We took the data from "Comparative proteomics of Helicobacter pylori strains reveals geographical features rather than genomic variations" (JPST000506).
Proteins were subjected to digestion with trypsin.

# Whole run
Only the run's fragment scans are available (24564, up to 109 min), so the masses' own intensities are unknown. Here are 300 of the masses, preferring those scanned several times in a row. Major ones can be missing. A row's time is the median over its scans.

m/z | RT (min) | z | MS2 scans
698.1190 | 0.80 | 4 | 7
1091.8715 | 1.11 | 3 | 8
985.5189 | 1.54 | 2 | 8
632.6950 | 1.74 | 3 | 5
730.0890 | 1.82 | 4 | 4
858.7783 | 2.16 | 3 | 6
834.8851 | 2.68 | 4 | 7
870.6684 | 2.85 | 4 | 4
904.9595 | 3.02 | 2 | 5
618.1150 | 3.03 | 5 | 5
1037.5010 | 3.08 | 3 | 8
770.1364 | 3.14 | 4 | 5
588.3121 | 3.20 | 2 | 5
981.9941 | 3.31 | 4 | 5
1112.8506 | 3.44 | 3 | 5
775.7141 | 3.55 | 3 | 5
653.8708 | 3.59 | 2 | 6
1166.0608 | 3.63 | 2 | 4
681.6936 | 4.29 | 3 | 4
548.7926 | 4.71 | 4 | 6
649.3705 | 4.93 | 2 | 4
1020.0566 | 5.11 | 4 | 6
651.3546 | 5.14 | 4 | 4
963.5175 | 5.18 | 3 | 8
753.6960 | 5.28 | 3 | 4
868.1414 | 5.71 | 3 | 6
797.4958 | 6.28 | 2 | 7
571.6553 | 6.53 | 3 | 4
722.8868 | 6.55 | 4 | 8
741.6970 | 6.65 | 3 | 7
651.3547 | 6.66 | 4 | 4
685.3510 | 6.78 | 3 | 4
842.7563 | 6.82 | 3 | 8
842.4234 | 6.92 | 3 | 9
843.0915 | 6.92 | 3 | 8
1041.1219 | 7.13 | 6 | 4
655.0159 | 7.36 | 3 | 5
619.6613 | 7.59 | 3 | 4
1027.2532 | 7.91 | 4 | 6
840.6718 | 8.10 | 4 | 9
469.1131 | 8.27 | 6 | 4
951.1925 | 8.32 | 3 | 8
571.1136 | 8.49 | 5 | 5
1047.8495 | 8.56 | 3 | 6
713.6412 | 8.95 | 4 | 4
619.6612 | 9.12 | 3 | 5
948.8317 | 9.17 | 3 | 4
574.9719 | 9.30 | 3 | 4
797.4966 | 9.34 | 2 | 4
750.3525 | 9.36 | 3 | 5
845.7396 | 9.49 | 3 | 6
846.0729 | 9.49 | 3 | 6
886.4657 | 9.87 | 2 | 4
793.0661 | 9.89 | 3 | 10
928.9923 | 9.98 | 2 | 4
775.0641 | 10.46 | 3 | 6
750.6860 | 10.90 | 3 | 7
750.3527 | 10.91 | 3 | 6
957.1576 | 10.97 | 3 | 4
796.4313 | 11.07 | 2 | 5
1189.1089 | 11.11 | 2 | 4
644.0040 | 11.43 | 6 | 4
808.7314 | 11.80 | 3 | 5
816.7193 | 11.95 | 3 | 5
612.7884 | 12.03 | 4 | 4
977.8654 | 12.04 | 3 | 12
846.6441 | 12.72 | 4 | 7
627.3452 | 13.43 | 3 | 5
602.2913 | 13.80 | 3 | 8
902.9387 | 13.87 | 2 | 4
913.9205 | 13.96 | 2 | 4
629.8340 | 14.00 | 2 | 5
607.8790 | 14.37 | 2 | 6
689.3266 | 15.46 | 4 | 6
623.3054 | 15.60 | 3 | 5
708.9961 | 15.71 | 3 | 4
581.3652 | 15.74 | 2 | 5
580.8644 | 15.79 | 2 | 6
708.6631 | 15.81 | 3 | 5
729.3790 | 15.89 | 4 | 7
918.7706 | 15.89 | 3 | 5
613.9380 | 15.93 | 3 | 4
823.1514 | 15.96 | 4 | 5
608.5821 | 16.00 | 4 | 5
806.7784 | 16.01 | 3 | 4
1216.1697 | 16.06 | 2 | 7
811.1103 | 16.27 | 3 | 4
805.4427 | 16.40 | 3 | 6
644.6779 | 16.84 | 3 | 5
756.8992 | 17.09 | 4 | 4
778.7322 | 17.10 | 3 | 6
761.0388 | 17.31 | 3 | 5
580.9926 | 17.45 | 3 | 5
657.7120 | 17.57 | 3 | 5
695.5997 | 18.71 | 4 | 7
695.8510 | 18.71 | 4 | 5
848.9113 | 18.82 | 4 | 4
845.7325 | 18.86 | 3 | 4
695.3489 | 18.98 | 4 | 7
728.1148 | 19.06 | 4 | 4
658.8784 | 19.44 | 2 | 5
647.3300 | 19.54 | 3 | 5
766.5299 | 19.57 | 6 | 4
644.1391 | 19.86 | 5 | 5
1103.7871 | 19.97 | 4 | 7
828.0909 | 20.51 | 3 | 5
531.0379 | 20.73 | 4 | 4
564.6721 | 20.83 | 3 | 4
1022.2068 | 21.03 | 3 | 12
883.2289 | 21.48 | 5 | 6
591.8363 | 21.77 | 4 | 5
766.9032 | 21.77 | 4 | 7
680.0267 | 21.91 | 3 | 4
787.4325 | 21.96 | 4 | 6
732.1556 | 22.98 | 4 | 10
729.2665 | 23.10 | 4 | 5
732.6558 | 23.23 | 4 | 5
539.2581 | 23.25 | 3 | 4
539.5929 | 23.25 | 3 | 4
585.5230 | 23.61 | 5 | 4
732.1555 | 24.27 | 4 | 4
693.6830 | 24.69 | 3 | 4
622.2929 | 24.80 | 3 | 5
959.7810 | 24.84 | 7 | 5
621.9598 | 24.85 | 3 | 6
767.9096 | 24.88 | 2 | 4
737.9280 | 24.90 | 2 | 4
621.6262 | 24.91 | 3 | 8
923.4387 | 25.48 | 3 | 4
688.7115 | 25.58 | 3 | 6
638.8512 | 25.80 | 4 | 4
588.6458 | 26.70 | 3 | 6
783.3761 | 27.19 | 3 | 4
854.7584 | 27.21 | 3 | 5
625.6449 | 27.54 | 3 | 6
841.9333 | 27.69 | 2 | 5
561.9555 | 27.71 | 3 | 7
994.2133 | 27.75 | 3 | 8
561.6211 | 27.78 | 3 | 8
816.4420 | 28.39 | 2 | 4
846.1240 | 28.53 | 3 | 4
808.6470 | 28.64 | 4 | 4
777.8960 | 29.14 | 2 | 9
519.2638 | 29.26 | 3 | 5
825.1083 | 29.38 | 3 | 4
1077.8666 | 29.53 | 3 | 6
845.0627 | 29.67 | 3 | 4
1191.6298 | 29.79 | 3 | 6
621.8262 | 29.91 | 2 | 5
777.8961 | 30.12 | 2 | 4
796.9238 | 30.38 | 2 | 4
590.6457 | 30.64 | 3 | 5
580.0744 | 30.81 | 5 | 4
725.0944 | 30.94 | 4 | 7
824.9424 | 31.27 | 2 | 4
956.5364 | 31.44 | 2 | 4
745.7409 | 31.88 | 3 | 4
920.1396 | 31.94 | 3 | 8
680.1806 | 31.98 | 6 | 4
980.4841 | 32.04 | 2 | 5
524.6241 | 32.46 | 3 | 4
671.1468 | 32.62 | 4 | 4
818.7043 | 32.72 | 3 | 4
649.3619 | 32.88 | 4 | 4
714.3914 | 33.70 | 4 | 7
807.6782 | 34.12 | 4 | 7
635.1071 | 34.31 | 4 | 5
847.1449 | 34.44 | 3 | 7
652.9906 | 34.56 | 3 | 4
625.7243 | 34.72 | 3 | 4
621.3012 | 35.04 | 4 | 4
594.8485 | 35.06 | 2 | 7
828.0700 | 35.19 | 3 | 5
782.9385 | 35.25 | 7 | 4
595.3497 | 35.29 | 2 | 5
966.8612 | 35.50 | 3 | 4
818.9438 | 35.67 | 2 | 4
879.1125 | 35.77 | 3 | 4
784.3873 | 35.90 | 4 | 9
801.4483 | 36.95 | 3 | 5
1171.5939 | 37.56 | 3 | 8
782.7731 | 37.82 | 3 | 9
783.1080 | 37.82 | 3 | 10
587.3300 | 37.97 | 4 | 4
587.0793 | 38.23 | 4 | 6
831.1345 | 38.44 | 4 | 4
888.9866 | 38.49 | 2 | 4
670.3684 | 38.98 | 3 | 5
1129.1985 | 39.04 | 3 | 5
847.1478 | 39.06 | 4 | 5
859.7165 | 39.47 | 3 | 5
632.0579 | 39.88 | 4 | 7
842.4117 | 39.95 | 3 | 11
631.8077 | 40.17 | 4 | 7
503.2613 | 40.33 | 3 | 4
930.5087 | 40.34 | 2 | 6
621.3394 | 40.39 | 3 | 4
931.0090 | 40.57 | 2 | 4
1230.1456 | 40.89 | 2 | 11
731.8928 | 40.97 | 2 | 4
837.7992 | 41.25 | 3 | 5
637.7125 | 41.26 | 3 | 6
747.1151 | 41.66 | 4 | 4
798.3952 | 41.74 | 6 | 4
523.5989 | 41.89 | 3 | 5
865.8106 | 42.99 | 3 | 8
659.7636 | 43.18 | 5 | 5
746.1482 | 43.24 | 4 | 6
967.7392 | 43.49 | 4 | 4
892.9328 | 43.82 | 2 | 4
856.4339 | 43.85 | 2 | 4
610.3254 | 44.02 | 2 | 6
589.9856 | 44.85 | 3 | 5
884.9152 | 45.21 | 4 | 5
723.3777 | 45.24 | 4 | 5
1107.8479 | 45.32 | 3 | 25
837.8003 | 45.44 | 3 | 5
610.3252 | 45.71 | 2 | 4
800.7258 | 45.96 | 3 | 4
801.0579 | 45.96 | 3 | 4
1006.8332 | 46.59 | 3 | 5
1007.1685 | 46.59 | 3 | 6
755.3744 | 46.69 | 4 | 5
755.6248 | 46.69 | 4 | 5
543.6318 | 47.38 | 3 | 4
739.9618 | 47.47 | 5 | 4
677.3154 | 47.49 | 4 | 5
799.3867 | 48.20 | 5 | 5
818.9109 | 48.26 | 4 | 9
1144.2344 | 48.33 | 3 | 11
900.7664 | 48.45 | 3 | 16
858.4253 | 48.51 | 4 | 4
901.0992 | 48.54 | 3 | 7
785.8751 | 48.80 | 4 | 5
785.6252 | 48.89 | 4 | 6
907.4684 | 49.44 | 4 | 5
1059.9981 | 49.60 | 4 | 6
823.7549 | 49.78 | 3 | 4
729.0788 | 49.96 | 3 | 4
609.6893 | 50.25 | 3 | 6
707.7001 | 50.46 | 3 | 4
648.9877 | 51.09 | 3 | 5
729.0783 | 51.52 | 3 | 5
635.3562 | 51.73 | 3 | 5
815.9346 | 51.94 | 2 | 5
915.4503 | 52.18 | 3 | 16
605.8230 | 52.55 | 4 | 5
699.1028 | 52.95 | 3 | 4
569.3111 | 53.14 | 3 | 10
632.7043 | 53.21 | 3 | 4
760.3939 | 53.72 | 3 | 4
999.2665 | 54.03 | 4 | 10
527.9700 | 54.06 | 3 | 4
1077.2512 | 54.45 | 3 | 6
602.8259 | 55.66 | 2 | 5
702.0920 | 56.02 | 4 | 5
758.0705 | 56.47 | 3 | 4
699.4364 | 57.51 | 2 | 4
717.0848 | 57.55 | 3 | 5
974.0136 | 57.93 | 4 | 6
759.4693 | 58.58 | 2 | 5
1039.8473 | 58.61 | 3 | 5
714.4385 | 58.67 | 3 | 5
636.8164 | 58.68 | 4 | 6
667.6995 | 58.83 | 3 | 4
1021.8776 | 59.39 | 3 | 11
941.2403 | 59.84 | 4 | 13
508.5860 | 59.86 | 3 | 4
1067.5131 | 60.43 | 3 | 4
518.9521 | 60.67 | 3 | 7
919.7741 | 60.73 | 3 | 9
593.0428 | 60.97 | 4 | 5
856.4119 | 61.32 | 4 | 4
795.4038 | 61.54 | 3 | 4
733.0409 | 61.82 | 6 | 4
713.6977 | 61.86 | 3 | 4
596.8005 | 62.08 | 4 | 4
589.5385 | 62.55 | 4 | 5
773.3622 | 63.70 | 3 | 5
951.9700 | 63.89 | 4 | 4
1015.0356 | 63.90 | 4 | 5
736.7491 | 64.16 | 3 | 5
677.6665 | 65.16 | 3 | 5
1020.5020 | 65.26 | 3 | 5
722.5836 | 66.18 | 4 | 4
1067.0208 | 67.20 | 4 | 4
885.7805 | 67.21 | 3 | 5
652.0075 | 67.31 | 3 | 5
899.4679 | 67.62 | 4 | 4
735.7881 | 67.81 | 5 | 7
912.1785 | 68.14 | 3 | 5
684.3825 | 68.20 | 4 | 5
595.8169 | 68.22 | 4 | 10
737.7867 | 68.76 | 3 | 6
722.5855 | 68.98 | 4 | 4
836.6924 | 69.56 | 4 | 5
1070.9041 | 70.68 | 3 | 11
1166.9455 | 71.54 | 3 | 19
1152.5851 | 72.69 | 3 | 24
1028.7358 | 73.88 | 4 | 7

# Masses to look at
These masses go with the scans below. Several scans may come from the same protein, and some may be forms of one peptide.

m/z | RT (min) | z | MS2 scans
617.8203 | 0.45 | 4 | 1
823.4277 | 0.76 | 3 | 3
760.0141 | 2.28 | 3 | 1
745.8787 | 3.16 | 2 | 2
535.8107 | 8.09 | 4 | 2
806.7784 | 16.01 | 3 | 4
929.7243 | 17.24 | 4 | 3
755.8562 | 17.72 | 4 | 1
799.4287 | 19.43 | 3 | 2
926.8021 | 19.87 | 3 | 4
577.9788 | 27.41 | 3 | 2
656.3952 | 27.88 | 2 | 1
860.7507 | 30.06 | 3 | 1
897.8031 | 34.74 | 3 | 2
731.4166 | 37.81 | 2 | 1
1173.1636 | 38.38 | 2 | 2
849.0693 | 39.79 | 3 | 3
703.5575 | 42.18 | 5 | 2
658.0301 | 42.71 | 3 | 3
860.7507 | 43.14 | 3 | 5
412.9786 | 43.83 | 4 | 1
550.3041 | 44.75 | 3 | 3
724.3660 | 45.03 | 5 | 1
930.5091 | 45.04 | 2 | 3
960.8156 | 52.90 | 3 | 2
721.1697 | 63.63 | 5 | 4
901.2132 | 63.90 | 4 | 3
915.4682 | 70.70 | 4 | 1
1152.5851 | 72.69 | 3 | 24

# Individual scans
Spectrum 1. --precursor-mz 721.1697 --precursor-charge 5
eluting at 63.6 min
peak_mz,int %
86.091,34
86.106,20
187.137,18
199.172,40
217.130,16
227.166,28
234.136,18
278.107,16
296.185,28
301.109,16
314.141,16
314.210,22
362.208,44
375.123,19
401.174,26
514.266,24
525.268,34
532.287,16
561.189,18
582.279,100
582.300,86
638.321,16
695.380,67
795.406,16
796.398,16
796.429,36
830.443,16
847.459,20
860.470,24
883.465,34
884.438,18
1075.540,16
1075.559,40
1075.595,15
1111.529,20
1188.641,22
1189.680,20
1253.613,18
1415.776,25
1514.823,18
Fragment assignments: 362.208 y4; 525.268 y5 +Y; 582.300 y6 +G; 695.380 y7 +L; 796.429 y8 +T; 883.465 y9 +S; 314.210 b3 +IIS; 532.287 b5 +MS; 860.470 b17(2+); 795.406 b8-18
Possible sequences:
  IISMSPPSSGGTHLIQILNVMENADLSTLGYGASK, fairly high

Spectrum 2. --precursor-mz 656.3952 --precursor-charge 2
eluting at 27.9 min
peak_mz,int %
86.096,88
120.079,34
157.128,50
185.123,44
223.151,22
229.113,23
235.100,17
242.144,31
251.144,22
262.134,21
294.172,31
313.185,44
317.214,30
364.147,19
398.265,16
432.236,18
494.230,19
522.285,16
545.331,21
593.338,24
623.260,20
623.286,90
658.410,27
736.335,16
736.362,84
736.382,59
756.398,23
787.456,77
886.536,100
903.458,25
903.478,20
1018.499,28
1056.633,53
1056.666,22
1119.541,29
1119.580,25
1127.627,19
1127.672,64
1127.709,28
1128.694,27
Fragment assignments: 317.214 y3 +GLK; 545.331 y5 +LD; 658.410 y6 +I; 787.456 y7 +E; 886.536 y8 +V; 1056.633 y10 +GL; 1127.672 y11 +A; 313.185 b4; 86.096 Imm-L/I
Possible sequences:
  AIAGLVEILDGLK, high

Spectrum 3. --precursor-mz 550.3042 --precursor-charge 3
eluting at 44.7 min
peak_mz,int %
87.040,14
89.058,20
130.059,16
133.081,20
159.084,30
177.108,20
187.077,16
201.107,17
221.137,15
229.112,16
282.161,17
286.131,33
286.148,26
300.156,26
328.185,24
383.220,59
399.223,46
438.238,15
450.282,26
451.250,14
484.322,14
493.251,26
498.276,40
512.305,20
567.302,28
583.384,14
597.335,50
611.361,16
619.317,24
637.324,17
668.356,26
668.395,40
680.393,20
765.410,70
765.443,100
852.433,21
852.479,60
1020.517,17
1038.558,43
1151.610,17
Fragment assignments: 597.335 y5; 765.443 y7 +PA; 383.220 y7(2+); 1038.558 y9 +WS; 1151.610 y10 +L; 399.223 b4; 1020.517 y9-18; 567.302 y10-18(2+); 300.156 int ADL; 328.185 int DLV
Possible sequences:
  VADLVLWSPAFFGVK, low

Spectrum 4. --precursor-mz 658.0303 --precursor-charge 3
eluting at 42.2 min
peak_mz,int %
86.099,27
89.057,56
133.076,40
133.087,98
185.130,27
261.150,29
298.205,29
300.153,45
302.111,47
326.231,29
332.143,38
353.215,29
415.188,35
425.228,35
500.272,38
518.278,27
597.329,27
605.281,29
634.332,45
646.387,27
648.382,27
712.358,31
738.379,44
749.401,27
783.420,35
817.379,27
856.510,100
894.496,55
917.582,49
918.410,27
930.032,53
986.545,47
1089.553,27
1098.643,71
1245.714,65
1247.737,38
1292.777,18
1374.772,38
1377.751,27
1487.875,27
Fragment assignments: 518.278 y4; 646.387 y5 +K; 856.510 y7 +PI; 1098.643 y9 +LE; 1245.714 y10 +F; 894.496 y14(2+); 185.130 b2 +IA; 300.153 b3 +D; 500.272 y4-18; 783.420 b13-18(2+); 986.545 parent(2+); 597.329 int PIKEE; 86.099 Imm-L/I
Possible sequences:
  IADWIQFLEPIKEELK, fairly high

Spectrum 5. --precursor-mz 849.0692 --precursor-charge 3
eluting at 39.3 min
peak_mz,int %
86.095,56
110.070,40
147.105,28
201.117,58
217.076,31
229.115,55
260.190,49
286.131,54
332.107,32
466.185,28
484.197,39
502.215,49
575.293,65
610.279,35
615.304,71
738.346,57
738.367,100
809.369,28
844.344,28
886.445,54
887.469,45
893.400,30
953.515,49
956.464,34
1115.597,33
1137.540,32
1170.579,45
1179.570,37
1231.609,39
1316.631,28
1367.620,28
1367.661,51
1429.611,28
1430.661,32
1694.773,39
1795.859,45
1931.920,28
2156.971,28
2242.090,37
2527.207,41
Fragment assignments: 575.293 y5; 738.367 y6 +Y; 1367.661 y11; 809.369 y13(2+) +VE(na); 502.215 b5; 615.304 b6 +L; 1430.661 b13; 1694.773 b15 +YT; 2156.971 b19; 2242.090 y19-18; 484.197 b5-18; 86.095 Imm-L/I; 110.070 Imm-H
Possible sequences:
  LGDTDLIAEVEHDYTIYGEELK, carrying a sodium ion in place of a proton (+21.982 Da) at an undetermined site, low

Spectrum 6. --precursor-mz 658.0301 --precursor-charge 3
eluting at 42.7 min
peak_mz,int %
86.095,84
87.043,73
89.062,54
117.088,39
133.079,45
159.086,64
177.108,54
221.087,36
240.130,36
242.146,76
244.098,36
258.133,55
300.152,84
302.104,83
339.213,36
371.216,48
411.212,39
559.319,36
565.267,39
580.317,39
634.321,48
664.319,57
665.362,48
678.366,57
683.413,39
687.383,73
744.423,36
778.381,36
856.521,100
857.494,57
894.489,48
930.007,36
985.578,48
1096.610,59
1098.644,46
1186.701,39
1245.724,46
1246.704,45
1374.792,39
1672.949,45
The same precursor as scan 4. Recurring here: scan 4's b3, y7, y9, y10 and y14(2+).
Fragment assignments: 856.521 y7; 985.578 y8 +E; 1098.644 y9 +L; 1245.724 y10 +F; 687.383 y11(2+) +Q; 1672.949 y13 +WI; 894.489 y14(2+) +D; 930.007 y15(2+) +A; 300.152 b3 +IAD; 86.095 Imm-L/I
Possible sequences:
  IADWIQFLEPIKEELK, fairly high

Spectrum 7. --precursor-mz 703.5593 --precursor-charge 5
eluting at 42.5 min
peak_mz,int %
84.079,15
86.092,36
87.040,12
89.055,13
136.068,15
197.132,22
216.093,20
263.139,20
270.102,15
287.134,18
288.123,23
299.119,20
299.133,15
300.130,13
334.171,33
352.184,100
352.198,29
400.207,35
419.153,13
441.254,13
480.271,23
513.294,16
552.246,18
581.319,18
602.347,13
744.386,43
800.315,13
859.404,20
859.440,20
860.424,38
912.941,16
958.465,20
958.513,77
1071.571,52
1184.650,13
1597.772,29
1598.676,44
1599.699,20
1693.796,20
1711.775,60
Fragment assignments: none made
Possible sequences: no reliable match

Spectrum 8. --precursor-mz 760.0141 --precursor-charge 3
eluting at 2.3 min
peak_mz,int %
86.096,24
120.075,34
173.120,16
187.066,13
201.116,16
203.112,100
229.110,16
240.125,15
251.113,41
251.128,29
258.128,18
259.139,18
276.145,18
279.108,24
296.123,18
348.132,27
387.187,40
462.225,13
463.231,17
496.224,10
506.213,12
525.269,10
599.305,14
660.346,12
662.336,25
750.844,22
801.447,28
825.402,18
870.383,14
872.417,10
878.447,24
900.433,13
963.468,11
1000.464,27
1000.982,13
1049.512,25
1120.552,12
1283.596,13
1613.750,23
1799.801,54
Fragment assignments: 825.402 y6; 1049.512 y8 +SH; 1120.552 y9 +A; 1283.596 y10 +Y; 750.844 y12(2+) +GC(cam); 1613.750 y13 +L; 1799.801 y15 +GE; 1000.464 y17(2+) +SL; 348.132 b3-18; 387.187 int SLGE; 86.096 Imm-L/I
Possible sequences:
  FMSLGELGC(cam)YASHYSLWEK, fairly high

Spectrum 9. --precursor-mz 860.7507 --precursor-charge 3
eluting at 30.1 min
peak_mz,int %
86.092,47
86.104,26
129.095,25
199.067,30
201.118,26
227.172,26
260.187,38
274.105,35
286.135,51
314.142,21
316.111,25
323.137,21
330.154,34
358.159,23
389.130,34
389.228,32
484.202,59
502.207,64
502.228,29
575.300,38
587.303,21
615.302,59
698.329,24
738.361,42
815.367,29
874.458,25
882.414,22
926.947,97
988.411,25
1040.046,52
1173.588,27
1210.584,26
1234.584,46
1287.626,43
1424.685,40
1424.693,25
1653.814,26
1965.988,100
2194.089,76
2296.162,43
Fragment assignments: 575.300 y5; 738.361 y6 +Y; 1287.626 y10; 1424.685 y11 +H; 926.947 y15(2+); 1965.988 y16 +I; 2194.089 y18 +DL; 286.135 b3 +LGD; 502.207 b5 +TD; 615.302 b6 +L; 882.414 y14-18(2+); 484.202 b5-18; 587.303 a6; 274.105 int GDT; 389.130 int GDTD
Possible sequences:
  LGDTDLIAEVEHD(cam)YTIYGEELK, very low
  LGDTDLIAEVEH(cam)DYTIYGEELK, very low
These differ only in where the modification sits.

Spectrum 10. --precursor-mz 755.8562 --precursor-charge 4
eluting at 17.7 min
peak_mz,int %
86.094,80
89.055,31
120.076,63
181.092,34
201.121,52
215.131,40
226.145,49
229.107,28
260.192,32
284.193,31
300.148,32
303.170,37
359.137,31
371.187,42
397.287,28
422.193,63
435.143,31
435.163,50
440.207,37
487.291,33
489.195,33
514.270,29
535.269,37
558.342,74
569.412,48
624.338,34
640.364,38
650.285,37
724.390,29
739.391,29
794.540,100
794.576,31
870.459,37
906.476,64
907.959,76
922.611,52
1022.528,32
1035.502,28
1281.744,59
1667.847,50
Fragment assignments: 487.291 y5; 558.342 y6 +A; 514.270 b9(2+); 489.195 b4-17; 86.094 Imm-L/I
Possible sequences:
  YDVQVAIHTDTLNEAGC(cam)VEDTMAAIAGR, low

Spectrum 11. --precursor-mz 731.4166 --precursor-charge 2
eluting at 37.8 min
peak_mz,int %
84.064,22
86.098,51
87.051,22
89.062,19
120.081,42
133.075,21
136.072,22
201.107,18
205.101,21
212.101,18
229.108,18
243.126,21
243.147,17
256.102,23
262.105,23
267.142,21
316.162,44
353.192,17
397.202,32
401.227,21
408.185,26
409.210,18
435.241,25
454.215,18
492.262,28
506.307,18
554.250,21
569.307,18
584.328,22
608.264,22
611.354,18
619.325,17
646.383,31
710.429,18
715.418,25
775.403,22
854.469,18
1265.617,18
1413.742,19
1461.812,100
Fragment assignments: 715.418 y6; 316.162 b3 +PAF; 619.325 b6 +FGV; 86.098 Imm-L/I; 120.081 Imm-F
Possible sequences:
  PAFFGVKPNMIIK, very low

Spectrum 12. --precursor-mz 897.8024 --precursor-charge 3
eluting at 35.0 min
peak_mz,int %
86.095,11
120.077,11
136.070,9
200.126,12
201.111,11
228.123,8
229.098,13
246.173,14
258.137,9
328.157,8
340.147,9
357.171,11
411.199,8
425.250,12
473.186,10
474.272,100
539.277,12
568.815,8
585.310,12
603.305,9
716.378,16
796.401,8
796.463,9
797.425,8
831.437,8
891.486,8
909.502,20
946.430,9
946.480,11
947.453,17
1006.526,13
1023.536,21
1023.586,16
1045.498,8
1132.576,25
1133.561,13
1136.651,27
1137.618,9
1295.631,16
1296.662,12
Fragment assignments: 474.272 y4; 603.305 y5 +E; 831.437 y7 +DL; 1132.576 y10 +SVD; 1295.631 y11 +Y; 357.171 b3 +NIE; 909.502 b8; 1023.536 b9 +N; 1136.651 b10 +I; 568.815 b10(2+); 585.310 y5-18; 340.147 b3-17; 891.486 b8-18; 1006.526 b9-17; 229.098 int PM; 473.186 int DDLE; 539.277 int PVLDN; 86.095 Imm-L/I
Possible sequences:
  NIEKPVLDNIFLYSVDDLEPMVK, fairly high

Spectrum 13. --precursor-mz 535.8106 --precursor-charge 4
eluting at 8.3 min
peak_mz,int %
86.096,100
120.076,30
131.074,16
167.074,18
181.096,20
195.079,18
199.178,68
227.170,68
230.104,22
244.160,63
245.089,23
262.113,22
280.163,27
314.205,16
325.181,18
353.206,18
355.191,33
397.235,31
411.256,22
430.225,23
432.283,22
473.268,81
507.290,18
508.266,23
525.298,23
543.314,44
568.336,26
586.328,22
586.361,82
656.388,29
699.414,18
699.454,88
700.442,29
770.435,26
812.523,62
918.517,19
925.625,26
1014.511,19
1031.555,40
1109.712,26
Fragment assignments: 473.268 y4; 586.361 y5 +L; 699.454 y6 +L; 812.523 y7 +L; 925.625 y8 +L; 1109.712 y10 +PS; 314.205 b3 +ILS; 543.314 b5 +TQ; 656.388 b6 +I; 770.435 b7 +N; 1031.555 b9 +FN; 355.191 y3-17; 568.336 y5-18; 525.298 b5-18; 1014.511 b9-17; 199.178 a2; 86.096 Imm-L/I
Possible sequences:
  ILSTQINFNPSLLLLTQPK, high

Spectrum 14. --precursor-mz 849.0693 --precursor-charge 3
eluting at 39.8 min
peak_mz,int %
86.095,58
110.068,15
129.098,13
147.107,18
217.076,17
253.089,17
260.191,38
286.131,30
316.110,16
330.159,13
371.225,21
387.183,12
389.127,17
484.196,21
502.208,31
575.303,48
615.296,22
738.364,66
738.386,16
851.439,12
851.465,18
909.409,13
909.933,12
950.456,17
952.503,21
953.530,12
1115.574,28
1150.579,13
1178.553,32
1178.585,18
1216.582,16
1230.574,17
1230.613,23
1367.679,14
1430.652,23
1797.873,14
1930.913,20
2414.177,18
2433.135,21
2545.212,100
Fragment assignments: 575.303 y5; 738.364 y6 +Y; 851.439 y7 +I; 952.503 y8 +T; 1115.574 y9 +Y; 1230.574 y10 +D; 909.409 y15(2+); 1930.913 y16 +I; 1216.582 y21(2+); 387.183 b4; 502.208 b5 +D; 615.296 b6 +L; 950.456 b9 +IAE(na); 1178.553 b11 +VE; 1430.652 b13 +HD; 371.225 y3-18; 484.196 b5-18; 389.127 int GDTD; 86.095 Imm-L/I
Possible sequences:
  LGDTDLIAEVEHDYTIYGEELK plus a sodium ion in place of a proton (+21.982 Da), site not determined, fairly high

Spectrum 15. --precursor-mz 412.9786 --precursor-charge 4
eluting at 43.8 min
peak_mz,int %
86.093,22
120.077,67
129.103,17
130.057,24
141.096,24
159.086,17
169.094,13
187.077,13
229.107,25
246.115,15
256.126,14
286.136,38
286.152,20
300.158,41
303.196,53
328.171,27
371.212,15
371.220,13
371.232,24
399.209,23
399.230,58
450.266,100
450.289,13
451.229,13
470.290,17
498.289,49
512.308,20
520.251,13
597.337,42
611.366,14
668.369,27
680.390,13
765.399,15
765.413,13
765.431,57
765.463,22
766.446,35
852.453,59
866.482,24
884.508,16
Fragment assignments: 303.196 y3 +GVK; 450.266 y4 +F; 597.337 y5 +F; 668.369 y6 +A; 765.431 y7 +P; 852.453 y8 +S; 286.136 b3 +VAD; 498.289 b5 +LV; 611.366 b6 +L; 129.103 y1-18; 866.482 b8-18; 470.290 a5; 169.094 int PA; 256.126 int SPA; 451.229 int FFGV; 520.251 int PAFFG; 86.093 Imm-L/I; 120.077 Imm-F
Possible sequences:
  VADLVLWSPAFFGVK, high

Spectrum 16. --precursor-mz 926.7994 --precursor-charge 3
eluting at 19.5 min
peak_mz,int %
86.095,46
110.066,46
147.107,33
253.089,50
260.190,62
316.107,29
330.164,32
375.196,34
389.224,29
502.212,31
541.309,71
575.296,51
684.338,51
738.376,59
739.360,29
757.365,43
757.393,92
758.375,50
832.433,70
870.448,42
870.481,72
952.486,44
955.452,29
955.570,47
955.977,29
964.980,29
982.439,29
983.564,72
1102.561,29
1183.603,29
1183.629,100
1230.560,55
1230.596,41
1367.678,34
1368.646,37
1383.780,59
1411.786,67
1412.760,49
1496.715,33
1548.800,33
Compared with scan 14, this peptide measures about 233.19 Da heavier. Recurring here: scan 14's y5, y6, y8 and y10. Moved by the same mass: scan 14's b9 to 1183.629 (b11 here).
Fragment assignments: 575.296 y5; 738.376 y6 +Y; 952.486 y8 +TI; 1230.596 y10 +DY; 1367.678 y11 +H; 684.338 y11(2+); 1496.715 y12 +E; 541.309 b5; 757.393 b7 +TD; 870.481 b8 +L; 983.564 b9 +I; 1183.629 b11 +AE; 1411.786 b13 +VE; 1548.800 b14 +H; 832.433 b15(2+) +D; 1102.561 b19(2+); 739.360 b7-18; 955.452 b17-18(2+); 955.977 b17-17(2+); 955.570 a9; 86.095 Imm-L/I
Possible sequences:
  VRLGDTDLIAEVEHDYTIYGEELK, high

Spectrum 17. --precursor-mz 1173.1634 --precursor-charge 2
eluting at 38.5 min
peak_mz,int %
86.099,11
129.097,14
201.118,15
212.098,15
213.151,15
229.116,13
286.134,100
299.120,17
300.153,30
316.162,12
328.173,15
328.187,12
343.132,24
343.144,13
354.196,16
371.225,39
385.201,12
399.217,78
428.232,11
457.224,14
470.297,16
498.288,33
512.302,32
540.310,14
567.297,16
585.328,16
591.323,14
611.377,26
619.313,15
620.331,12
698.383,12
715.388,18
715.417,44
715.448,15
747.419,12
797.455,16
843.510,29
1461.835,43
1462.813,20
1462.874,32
Against scan 15, this peptide measures about 696.43 Da heavier. The peaks in common include scan 15's b3, b5 and b6. Shifted by that mass: scan 15's y7 to 1461.835 (y13 here).
Fragment assignments: 715.417 y6; 843.510 y7 +K; 1461.835 y13; 286.134 b3 +VAD; 399.217 b4 +L; 498.288 b5 +V; 611.377 b6 +L; 797.455 b7 +W; 698.383 y6-17; 470.297 a5; 229.116 int DL; 300.153 int ADL; 328.187 int DLV; 343.144 int PNM
Possible sequences:
  VADLVLWSPAFFGVKPNMIIK, fairly high

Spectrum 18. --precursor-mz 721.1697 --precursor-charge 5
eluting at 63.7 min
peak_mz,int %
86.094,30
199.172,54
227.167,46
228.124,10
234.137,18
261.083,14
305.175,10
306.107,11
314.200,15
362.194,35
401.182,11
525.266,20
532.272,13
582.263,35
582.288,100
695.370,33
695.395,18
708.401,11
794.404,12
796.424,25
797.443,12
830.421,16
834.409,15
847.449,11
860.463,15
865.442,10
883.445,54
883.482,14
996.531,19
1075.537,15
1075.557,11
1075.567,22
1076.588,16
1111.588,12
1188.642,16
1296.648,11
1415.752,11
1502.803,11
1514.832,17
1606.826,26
Same precursor as scan 1 and at about the same time. Recurring here: that scan's b17(2+), y5, y6, y7, y8 and y9.
Fragment assignments: 525.266 y5; 582.288 y6 +G; 695.370 y7 +L; 796.424 y8 +T; 883.445 y9 +S; 996.531 y10 +L; 1296.648 y13 +NAD; 532.272 b5; 1606.826 b16; 860.463 b17(2+) +I; 865.442 y9-18; 86.094 Imm-L/I
Possible sequences:
  IISMSPPSSGGTHLIQILNVMENADLSTLGYGASK, fairly high

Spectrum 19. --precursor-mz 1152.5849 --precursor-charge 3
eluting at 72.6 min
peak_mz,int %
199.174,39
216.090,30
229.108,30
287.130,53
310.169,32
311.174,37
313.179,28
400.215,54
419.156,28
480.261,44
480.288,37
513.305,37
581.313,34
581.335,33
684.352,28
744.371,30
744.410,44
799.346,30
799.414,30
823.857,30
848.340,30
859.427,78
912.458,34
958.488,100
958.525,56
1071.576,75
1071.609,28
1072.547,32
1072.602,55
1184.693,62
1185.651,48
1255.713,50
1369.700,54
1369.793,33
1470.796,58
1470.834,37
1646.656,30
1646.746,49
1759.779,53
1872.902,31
Fragment assignments: 480.288 y4; 581.335 y5 +T; 744.410 y6 +Y; 859.427 y7 +D; 958.488 y8 +V; 1071.576 y9 +I; 1255.713 y11 +AL; 1470.796 y13 +TN; 848.340 b8; 823.857 b15(2+); 1759.779 b16 +L; 1872.902 b17 +I
Possible sequences:
  EGMSQSNNPSKEELDLIITNALIVDYTGIYK, fairly high

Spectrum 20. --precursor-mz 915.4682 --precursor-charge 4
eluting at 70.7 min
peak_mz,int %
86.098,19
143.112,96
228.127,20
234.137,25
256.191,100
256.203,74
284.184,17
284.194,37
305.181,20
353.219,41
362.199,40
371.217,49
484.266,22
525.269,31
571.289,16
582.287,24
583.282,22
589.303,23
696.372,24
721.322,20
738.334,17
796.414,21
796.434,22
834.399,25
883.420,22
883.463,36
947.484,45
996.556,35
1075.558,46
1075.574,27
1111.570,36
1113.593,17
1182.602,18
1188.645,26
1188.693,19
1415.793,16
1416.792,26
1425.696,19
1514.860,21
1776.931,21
Fragment assignments: 305.181 y3 +ASK; 362.199 y4 +G; 525.269 y5 +Y; 582.287 y6 +G; 796.414 y8 +TL; 883.463 y9 +S; 1111.570 y11 +DL; 1182.602 y12 +A; 1425.696 y14 +EN; 284.194 b2 +(cam)-II; 589.303 b5 +SMS; 1776.931 b17; 583.282 y12-17(2+); 353.219 b3-18; 484.266 b4-18; 571.289 b5-18; 256.203 a2; 86.098 Imm-L/I
Possible sequences:
  (cam)-IISMSPPSSGGTHLIQILNVMENADLSTLGYGASK, very low

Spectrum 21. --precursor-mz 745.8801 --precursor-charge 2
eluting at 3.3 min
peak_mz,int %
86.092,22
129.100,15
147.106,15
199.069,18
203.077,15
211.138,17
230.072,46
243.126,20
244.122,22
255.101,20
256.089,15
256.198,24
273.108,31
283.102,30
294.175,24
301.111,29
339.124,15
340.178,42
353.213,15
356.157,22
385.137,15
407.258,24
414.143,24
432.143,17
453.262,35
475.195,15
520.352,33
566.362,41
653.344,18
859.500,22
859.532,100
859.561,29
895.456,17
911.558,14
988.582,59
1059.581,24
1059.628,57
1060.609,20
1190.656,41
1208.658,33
Fragment assignments: 407.258 y3 +LFK; 520.352 y4 +I; 859.532 y7 +PLE; 988.582 y8 +E; 1059.628 y9 +A; 1190.656 y10 +M; 301.111 b4; 283.102 b4-18; 414.143 b5-18; 566.362 int PLEIL
Possible sequences:
  GDGAMAEPLEILFK, fairly high

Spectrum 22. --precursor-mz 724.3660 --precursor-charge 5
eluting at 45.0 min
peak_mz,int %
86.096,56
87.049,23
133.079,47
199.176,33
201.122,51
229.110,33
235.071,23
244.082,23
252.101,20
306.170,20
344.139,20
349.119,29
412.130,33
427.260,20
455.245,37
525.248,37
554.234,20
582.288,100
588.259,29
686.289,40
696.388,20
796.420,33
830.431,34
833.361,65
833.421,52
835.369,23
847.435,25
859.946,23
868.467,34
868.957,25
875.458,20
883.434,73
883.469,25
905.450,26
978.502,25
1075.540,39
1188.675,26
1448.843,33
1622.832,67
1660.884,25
Relative to scan 1, the neutral mass is about 15.98 Da heavier. Shared peaks include that scan's y6, y8 and y9. Shifted by that mass, divided by the ion's charge: that scan's b17(2+) to 868.467.
Fragment assignments: 582.288 y6; 796.420 y8 +TL; 883.469 y9 +S; 1622.832 b16; 868.467 b17(2+) +I; 859.946 b17-17(2+); 86.096 Imm-L/I
Possible sequences:
  IISM(ox)SPPSSGGTHLIQILNVMENADLSTLGYGASK, low

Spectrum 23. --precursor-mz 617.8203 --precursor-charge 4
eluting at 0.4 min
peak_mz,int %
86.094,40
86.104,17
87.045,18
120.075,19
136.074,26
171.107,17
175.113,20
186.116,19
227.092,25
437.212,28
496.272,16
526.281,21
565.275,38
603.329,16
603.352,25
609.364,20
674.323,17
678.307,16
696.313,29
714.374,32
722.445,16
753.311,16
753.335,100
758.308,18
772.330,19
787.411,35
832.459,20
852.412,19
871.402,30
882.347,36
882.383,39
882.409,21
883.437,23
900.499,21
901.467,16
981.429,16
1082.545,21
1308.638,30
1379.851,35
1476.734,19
Fragment assignments: 603.352 y6; 832.459 y8 +TQ; 1082.545 y10 +YS; 1308.638 y12 +PE; 674.323 b7; 787.411 b8 +L; 900.499 b9 +I; 714.374 y7-17; 901.467 y9-18; 609.364 int PGVELI; 86.094 Imm-L/I; 136.074 Imm-Y
Possible sequences:
  AGYPGVELIIFPEYSTQGLNTAK, fairly high

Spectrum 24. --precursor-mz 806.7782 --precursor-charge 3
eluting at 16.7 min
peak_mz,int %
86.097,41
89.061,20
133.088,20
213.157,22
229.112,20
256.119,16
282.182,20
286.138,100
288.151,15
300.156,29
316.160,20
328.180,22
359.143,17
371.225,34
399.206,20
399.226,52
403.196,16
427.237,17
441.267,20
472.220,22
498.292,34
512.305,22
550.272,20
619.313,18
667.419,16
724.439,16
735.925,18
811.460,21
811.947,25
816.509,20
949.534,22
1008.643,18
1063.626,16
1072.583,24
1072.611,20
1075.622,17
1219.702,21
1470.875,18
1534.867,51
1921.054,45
Fragment assignments: 1072.611 y9; 1219.702 y10 +F; 1534.867 y13 +PAF; 811.460 y14(2+) +S; 1921.054 y16 +LW; 286.138 b3 +VAD; 399.226 b4 +L; 498.292 b5 +V; 667.419 y6-64; 300.156 int ADL; 359.143 int PNM(ox); 86.097 Imm-L/I
Possible sequences:
  VADLVLWSPAFFGVK(cam)PNM(ox)IIK, very low

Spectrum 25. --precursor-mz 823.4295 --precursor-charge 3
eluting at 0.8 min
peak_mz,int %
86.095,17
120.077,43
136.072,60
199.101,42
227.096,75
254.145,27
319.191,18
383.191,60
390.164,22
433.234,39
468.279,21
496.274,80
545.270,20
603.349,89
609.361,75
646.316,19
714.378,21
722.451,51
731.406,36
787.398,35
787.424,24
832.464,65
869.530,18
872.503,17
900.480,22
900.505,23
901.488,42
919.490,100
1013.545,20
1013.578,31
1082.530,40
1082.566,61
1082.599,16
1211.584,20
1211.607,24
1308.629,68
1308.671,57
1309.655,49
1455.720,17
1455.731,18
The same neutral mass as scan 23, at another charge and at about the same time. The peaks in common include that scan's b8, b9, y6, y8, y10 and y12.
Fragment assignments: 433.234 y4; 603.349 y6 +GL; 731.406 y7 +Q; 832.464 y8 +T; 919.490 y9 +S; 1082.530 y10 +Y; 1211.584 y11 +E; 1308.629 y12 +P; 1455.720 y13 +F; 545.270 b6; 787.398 b8 +EL; 900.480 b9 +I; 1013.578 b10 +I; 714.378 y7-17; 901.488 y9-18; 646.316 y12-17(2+); 383.191 int PGVE; 390.164 int PEY; 496.274 int PGVEL; 609.361 int PGVELI; 86.095 Imm-L/I
Possible sequences:
  AGYPGVELIIFPEYSTQGLNTAK, high

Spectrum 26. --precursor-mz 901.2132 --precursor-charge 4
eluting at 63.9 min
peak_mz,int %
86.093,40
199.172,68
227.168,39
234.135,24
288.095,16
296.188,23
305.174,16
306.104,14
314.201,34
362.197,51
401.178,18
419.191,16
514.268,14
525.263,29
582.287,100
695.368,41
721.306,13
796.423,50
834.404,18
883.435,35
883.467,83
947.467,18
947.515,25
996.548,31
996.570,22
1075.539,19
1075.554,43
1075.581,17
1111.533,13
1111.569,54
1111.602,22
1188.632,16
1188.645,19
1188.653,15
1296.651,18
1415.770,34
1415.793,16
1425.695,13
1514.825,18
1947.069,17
Same neutral mass as scan 1, in a different charge state and at about the same time. Recurring here: that scan's y5, y6, y7, y8 and y9.
Fragment assignments: 362.197 y4; 525.263 y5 +Y; 582.287 y6 +G; 695.368 y7 +L; 796.423 y8 +T; 883.467 y9 +S; 996.548 y10 +L; 1111.569 y11 +D; 1296.651 y13 +NA; 1425.695 y14 +E; 1947.069 b19; 514.268 b5-18
Possible sequences:
  IISMSPPSSGGTHLIQILNVMENADLSTLGYGASK, fairly high

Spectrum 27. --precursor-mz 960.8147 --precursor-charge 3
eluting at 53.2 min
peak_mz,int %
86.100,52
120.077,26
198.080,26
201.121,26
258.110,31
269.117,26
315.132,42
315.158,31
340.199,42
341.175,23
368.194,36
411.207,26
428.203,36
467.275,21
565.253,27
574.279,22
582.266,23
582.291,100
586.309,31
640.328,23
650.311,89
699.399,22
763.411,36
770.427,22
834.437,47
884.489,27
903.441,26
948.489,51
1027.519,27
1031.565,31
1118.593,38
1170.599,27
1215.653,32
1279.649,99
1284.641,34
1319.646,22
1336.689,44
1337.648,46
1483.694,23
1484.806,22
Fragment assignments: 650.311 y5; 763.411 y6 +I; 834.437 y7 +A; 948.489 y8 +N; 1279.649 y11 +PSF; 640.328 y11(2+); 1336.689 y12 +G; 1284.641 b13; 884.489 y8-64; 1031.565 y9-64; 1118.593 y10-64; 1215.653 y11-64; 1319.646 y12-17; 582.291 int PGNVVD; 86.100 Imm-L/I
Possible sequences:
  AWGLSSTPGNVVDIFGPSFNAINEM(ox)IK, low

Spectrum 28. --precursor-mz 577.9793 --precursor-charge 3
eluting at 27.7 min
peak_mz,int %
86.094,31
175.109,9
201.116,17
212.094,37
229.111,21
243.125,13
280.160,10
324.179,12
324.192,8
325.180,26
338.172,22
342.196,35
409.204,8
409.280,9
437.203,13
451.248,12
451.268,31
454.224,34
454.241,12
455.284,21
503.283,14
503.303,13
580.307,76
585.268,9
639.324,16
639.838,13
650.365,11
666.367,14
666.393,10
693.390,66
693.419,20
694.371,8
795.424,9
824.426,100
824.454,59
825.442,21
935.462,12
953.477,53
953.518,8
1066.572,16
Fragment assignments: 451.268 y3 +LYR; 580.307 y4 +E; 693.390 y5 +L; 824.426 y6 +M; 953.477 y7 +E; 1066.572 y8 +L; 639.324 y10(2+) +PN; 342.196 b3 +EVL; 455.284 b4 +I; 666.393 b6 +PN; 935.462 y7-18; 324.192 b3-18; 454.224 int PNLE; 585.268 int PNLEM; 86.094 Imm-L/I
Possible sequences:
  EVLIPNLEMLELYR, high

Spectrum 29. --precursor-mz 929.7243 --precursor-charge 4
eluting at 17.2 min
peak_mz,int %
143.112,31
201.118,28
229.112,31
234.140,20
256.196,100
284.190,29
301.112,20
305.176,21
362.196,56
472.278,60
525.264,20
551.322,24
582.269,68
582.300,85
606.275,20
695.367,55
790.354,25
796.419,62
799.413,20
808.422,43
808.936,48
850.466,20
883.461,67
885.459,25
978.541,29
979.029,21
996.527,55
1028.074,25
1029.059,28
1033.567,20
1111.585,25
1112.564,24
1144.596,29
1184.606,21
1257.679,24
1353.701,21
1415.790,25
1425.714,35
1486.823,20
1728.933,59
Fragment assignments: 234.140 y2 +SK; 305.176 y3 +A; 362.196 y4 +G; 525.264 y5 +Y; 695.367 y7 +LG; 796.419 y8 +T; 883.461 y9 +S; 996.527 y10 +L; 1111.585 y11 +D; 978.541 y10-18; 301.112 int NAD
Possible sequences:
  KIVSMSPPSSGGTHLIQILNVMENADLSTLGYGASK, fairly high

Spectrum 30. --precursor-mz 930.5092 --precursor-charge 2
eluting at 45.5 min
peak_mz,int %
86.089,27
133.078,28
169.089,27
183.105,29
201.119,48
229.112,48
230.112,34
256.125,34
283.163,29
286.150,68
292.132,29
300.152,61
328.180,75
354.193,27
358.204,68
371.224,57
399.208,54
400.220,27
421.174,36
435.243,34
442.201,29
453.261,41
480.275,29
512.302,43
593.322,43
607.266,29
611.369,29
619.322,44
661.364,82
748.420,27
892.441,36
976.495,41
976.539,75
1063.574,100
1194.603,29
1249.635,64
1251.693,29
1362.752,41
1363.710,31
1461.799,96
Against scan 15, the neutral mass is about 211.12 Da heavier. Recurring here: that scan's b6. Moved by the same mass: scan 15's y7 to 976.539 (y9 here), y8 to 1063.574 (y10 here).
Fragment assignments: 230.112 y2 +PN; 358.204 y3 +K; 661.364 y6 +FGV; 976.539 y9 +PAF; 1063.574 y10 +S; 1249.635 y11 +W; 1461.799 y13 +VL; 611.369 b6; 480.275 b5-18; 619.322 int PAFFGV
Possible sequences:
  VADLVLWSPAFFGVKPN, medium

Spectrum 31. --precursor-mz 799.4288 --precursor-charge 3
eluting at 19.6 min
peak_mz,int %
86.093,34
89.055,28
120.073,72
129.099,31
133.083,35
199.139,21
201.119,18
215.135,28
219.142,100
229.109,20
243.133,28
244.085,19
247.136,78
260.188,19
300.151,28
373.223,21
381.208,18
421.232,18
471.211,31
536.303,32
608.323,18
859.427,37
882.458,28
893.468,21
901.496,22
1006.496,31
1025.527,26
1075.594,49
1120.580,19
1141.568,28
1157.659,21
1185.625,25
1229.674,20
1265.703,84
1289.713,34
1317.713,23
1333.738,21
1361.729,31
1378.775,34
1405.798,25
Fragment assignments: 536.303 y4; 893.468 y7 +DEL; 1378.775 y11; 1075.594 y18(2+); 381.208 y6-17(2+); 1361.729 y11-17
Possible sequences:
  FVLENNLSTLPFKDELEFLK, low

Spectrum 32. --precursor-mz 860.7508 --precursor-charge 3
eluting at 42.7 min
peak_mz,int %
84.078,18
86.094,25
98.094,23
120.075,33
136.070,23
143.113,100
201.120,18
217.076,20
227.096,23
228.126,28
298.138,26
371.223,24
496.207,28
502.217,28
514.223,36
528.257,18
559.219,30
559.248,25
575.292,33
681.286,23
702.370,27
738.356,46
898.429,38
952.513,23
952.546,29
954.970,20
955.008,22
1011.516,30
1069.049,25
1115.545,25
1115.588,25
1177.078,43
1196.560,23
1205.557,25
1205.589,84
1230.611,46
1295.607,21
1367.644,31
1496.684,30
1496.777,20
Fragment assignments: 575.292 y5; 738.356 y6 +Y; 952.513 y8 +TI; 1115.545 y9 +Y; 1230.611 y10 +D; 1367.644 y11 +H; 1496.684 y12 +E; 898.429 y15(2+) +AEV; 954.970 y16(2+) +I; 1011.516 y17(2+) +L; 1177.078 y20(2+) +DTD; 1205.557 y21(2+) +G; 371.223 y3-18; 1196.560 y21-18(2+); 86.094 Imm-L/I
Possible sequences:
  (cam)-LGDTDLIAEVEHDYTIYGEELK, very low
  LGD(cam)TDLIAEVEHDYTIYGEELK, very low
  LGDTD(cam)LIAEVEHDYTIYGEELK, very low
These differ only in where the modification sits.

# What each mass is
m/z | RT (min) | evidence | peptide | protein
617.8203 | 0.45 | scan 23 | AGYPGVELIIFPEYSTQGLNTAK | amiF
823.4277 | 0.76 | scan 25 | AGYPGVELIIFPEYSTQGLNTAK | amiF
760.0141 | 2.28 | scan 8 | FMSLGELGC(cam)YASHYSLWEK | Glycosyltransferase family 25 protein (A0AAE7ARY0)
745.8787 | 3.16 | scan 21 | GDGAMAEPLEILFK | coaBC
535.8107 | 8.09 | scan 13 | ILSTQINFNPSLLLLTQPK | IS701 family transposase (A0A7K1P217)
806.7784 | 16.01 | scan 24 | VADLVLWSPAFFGVK(cam)PNM(ox)IIK (only a guess) | ureB, if the peptide is right
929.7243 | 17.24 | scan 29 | KIVSMSPPSSGGTHLIQILNVMENADLSTLGYGASK | Glutathione hydrolase proenzyme (Q9F5N9)
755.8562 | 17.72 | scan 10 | YDVQVAIHTDTLNEAGC(cam)VEDTMAAIAGR (uncertain) | ureB, if the peptide is right
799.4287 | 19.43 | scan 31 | FVLENNLSTLPFKDELEFLK (uncertain) | a variant or close relative of Protein hydE (A0A7K1P1W0), if the peptide is right
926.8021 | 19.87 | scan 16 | VRLGDTDLIAEVEHDYTIYGEELK | ureB
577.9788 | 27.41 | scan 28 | EVLIPNLEMLELYR | HAD-IA family hydrolase (A0A7K1P1K4)
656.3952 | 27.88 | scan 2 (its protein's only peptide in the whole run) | AIAGLVEILDGLK | bioA (rests on one peptide)
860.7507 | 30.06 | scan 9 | LGDTDLIAEVEHD(cam)YTIYGEELK (only a guess) | ureB, if the peptide is right
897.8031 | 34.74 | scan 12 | NIEKPVLDNIFLYSVDDLEPMVK | hemA
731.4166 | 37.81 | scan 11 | PAFFGVKPNMIIK (only a guess) | ureB, if the peptide is right
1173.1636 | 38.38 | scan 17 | VADLVLWSPAFFGVKPNMIIK | ureB
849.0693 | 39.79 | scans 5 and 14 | LGDTDLIAEVEHDYTIYGEELK with a sodium ion in place of a proton (+21.982 Da) (unlocalised) | ureB
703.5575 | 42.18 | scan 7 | unlabelled | -
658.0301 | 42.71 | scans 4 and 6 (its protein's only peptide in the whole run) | IADWIQFLEPIKEELK | Carbonic anhydrase (A0AAE7DV63) (rests on one peptide)
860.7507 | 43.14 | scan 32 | (cam)-LGDTDLIAEVEHDYTIYGEELK (only a guess) | ureB, if the peptide is right
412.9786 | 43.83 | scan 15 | VADLVLWSPAFFGVK | ureB
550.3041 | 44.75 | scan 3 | VADLVLWSPAFFGVK (only a guess) | ureB, if the peptide is right
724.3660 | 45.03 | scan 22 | IISM(ox)SPPSSGGTHLIQILNVMENADLSTLGYGASK (uncertain) | a variant or close relative of Glutathione hydrolase proenzyme (Q9F5N9), if the peptide is right
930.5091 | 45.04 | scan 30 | VADLVLWSPAFFGVKPN (uncertain) | ureB, if the peptide is right
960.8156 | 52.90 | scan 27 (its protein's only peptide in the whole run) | AWGLSSTPGNVVDIFGPSFNAINEM(ox)IK (uncertain) | SabA N-terminal extracellular adhesion domain-containing protein (A0AAX0RKH3), if the peptide is right (rests on one peptide)
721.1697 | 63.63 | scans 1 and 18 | IISMSPPSSGGTHLIQILNVMENADLSTLGYGASK | a variant or close relative of Glutathione hydrolase proenzyme (Q9F5N9)
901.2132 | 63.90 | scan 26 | IISMSPPSSGGTHLIQILNVMENADLSTLGYGASK | a variant or close relative of Glutathione hydrolase proenzyme (Q9F5N9)
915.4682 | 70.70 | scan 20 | (cam)-IISMSPPSSGGTHLIQILNVMENADLSTLGYGASK (only a guess) | a variant or close relative of Glutathione hydrolase proenzyme (Q9F5N9), if the peptide is right
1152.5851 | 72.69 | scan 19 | EGMSQSNNPSKEELDLIITNALIVDYTGIYK | ureB

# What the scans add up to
- Scans 1, 18, 26 and 29: 2 peptides of Glutathione hydrolase proenzyme (Q9F5N9) or of its close relatives. Scans 20 and 22 may belong here too.
- Scans 14, 15, 16, 17 and 19: 5 peptides of Urease subunit beta (ureB, P69996). These scans cover residues 21-44, 53-83 and 431-451 of its 569 residues. Scans 3, 5, 9, 10, 11, 24, 30 and 32 may belong here too.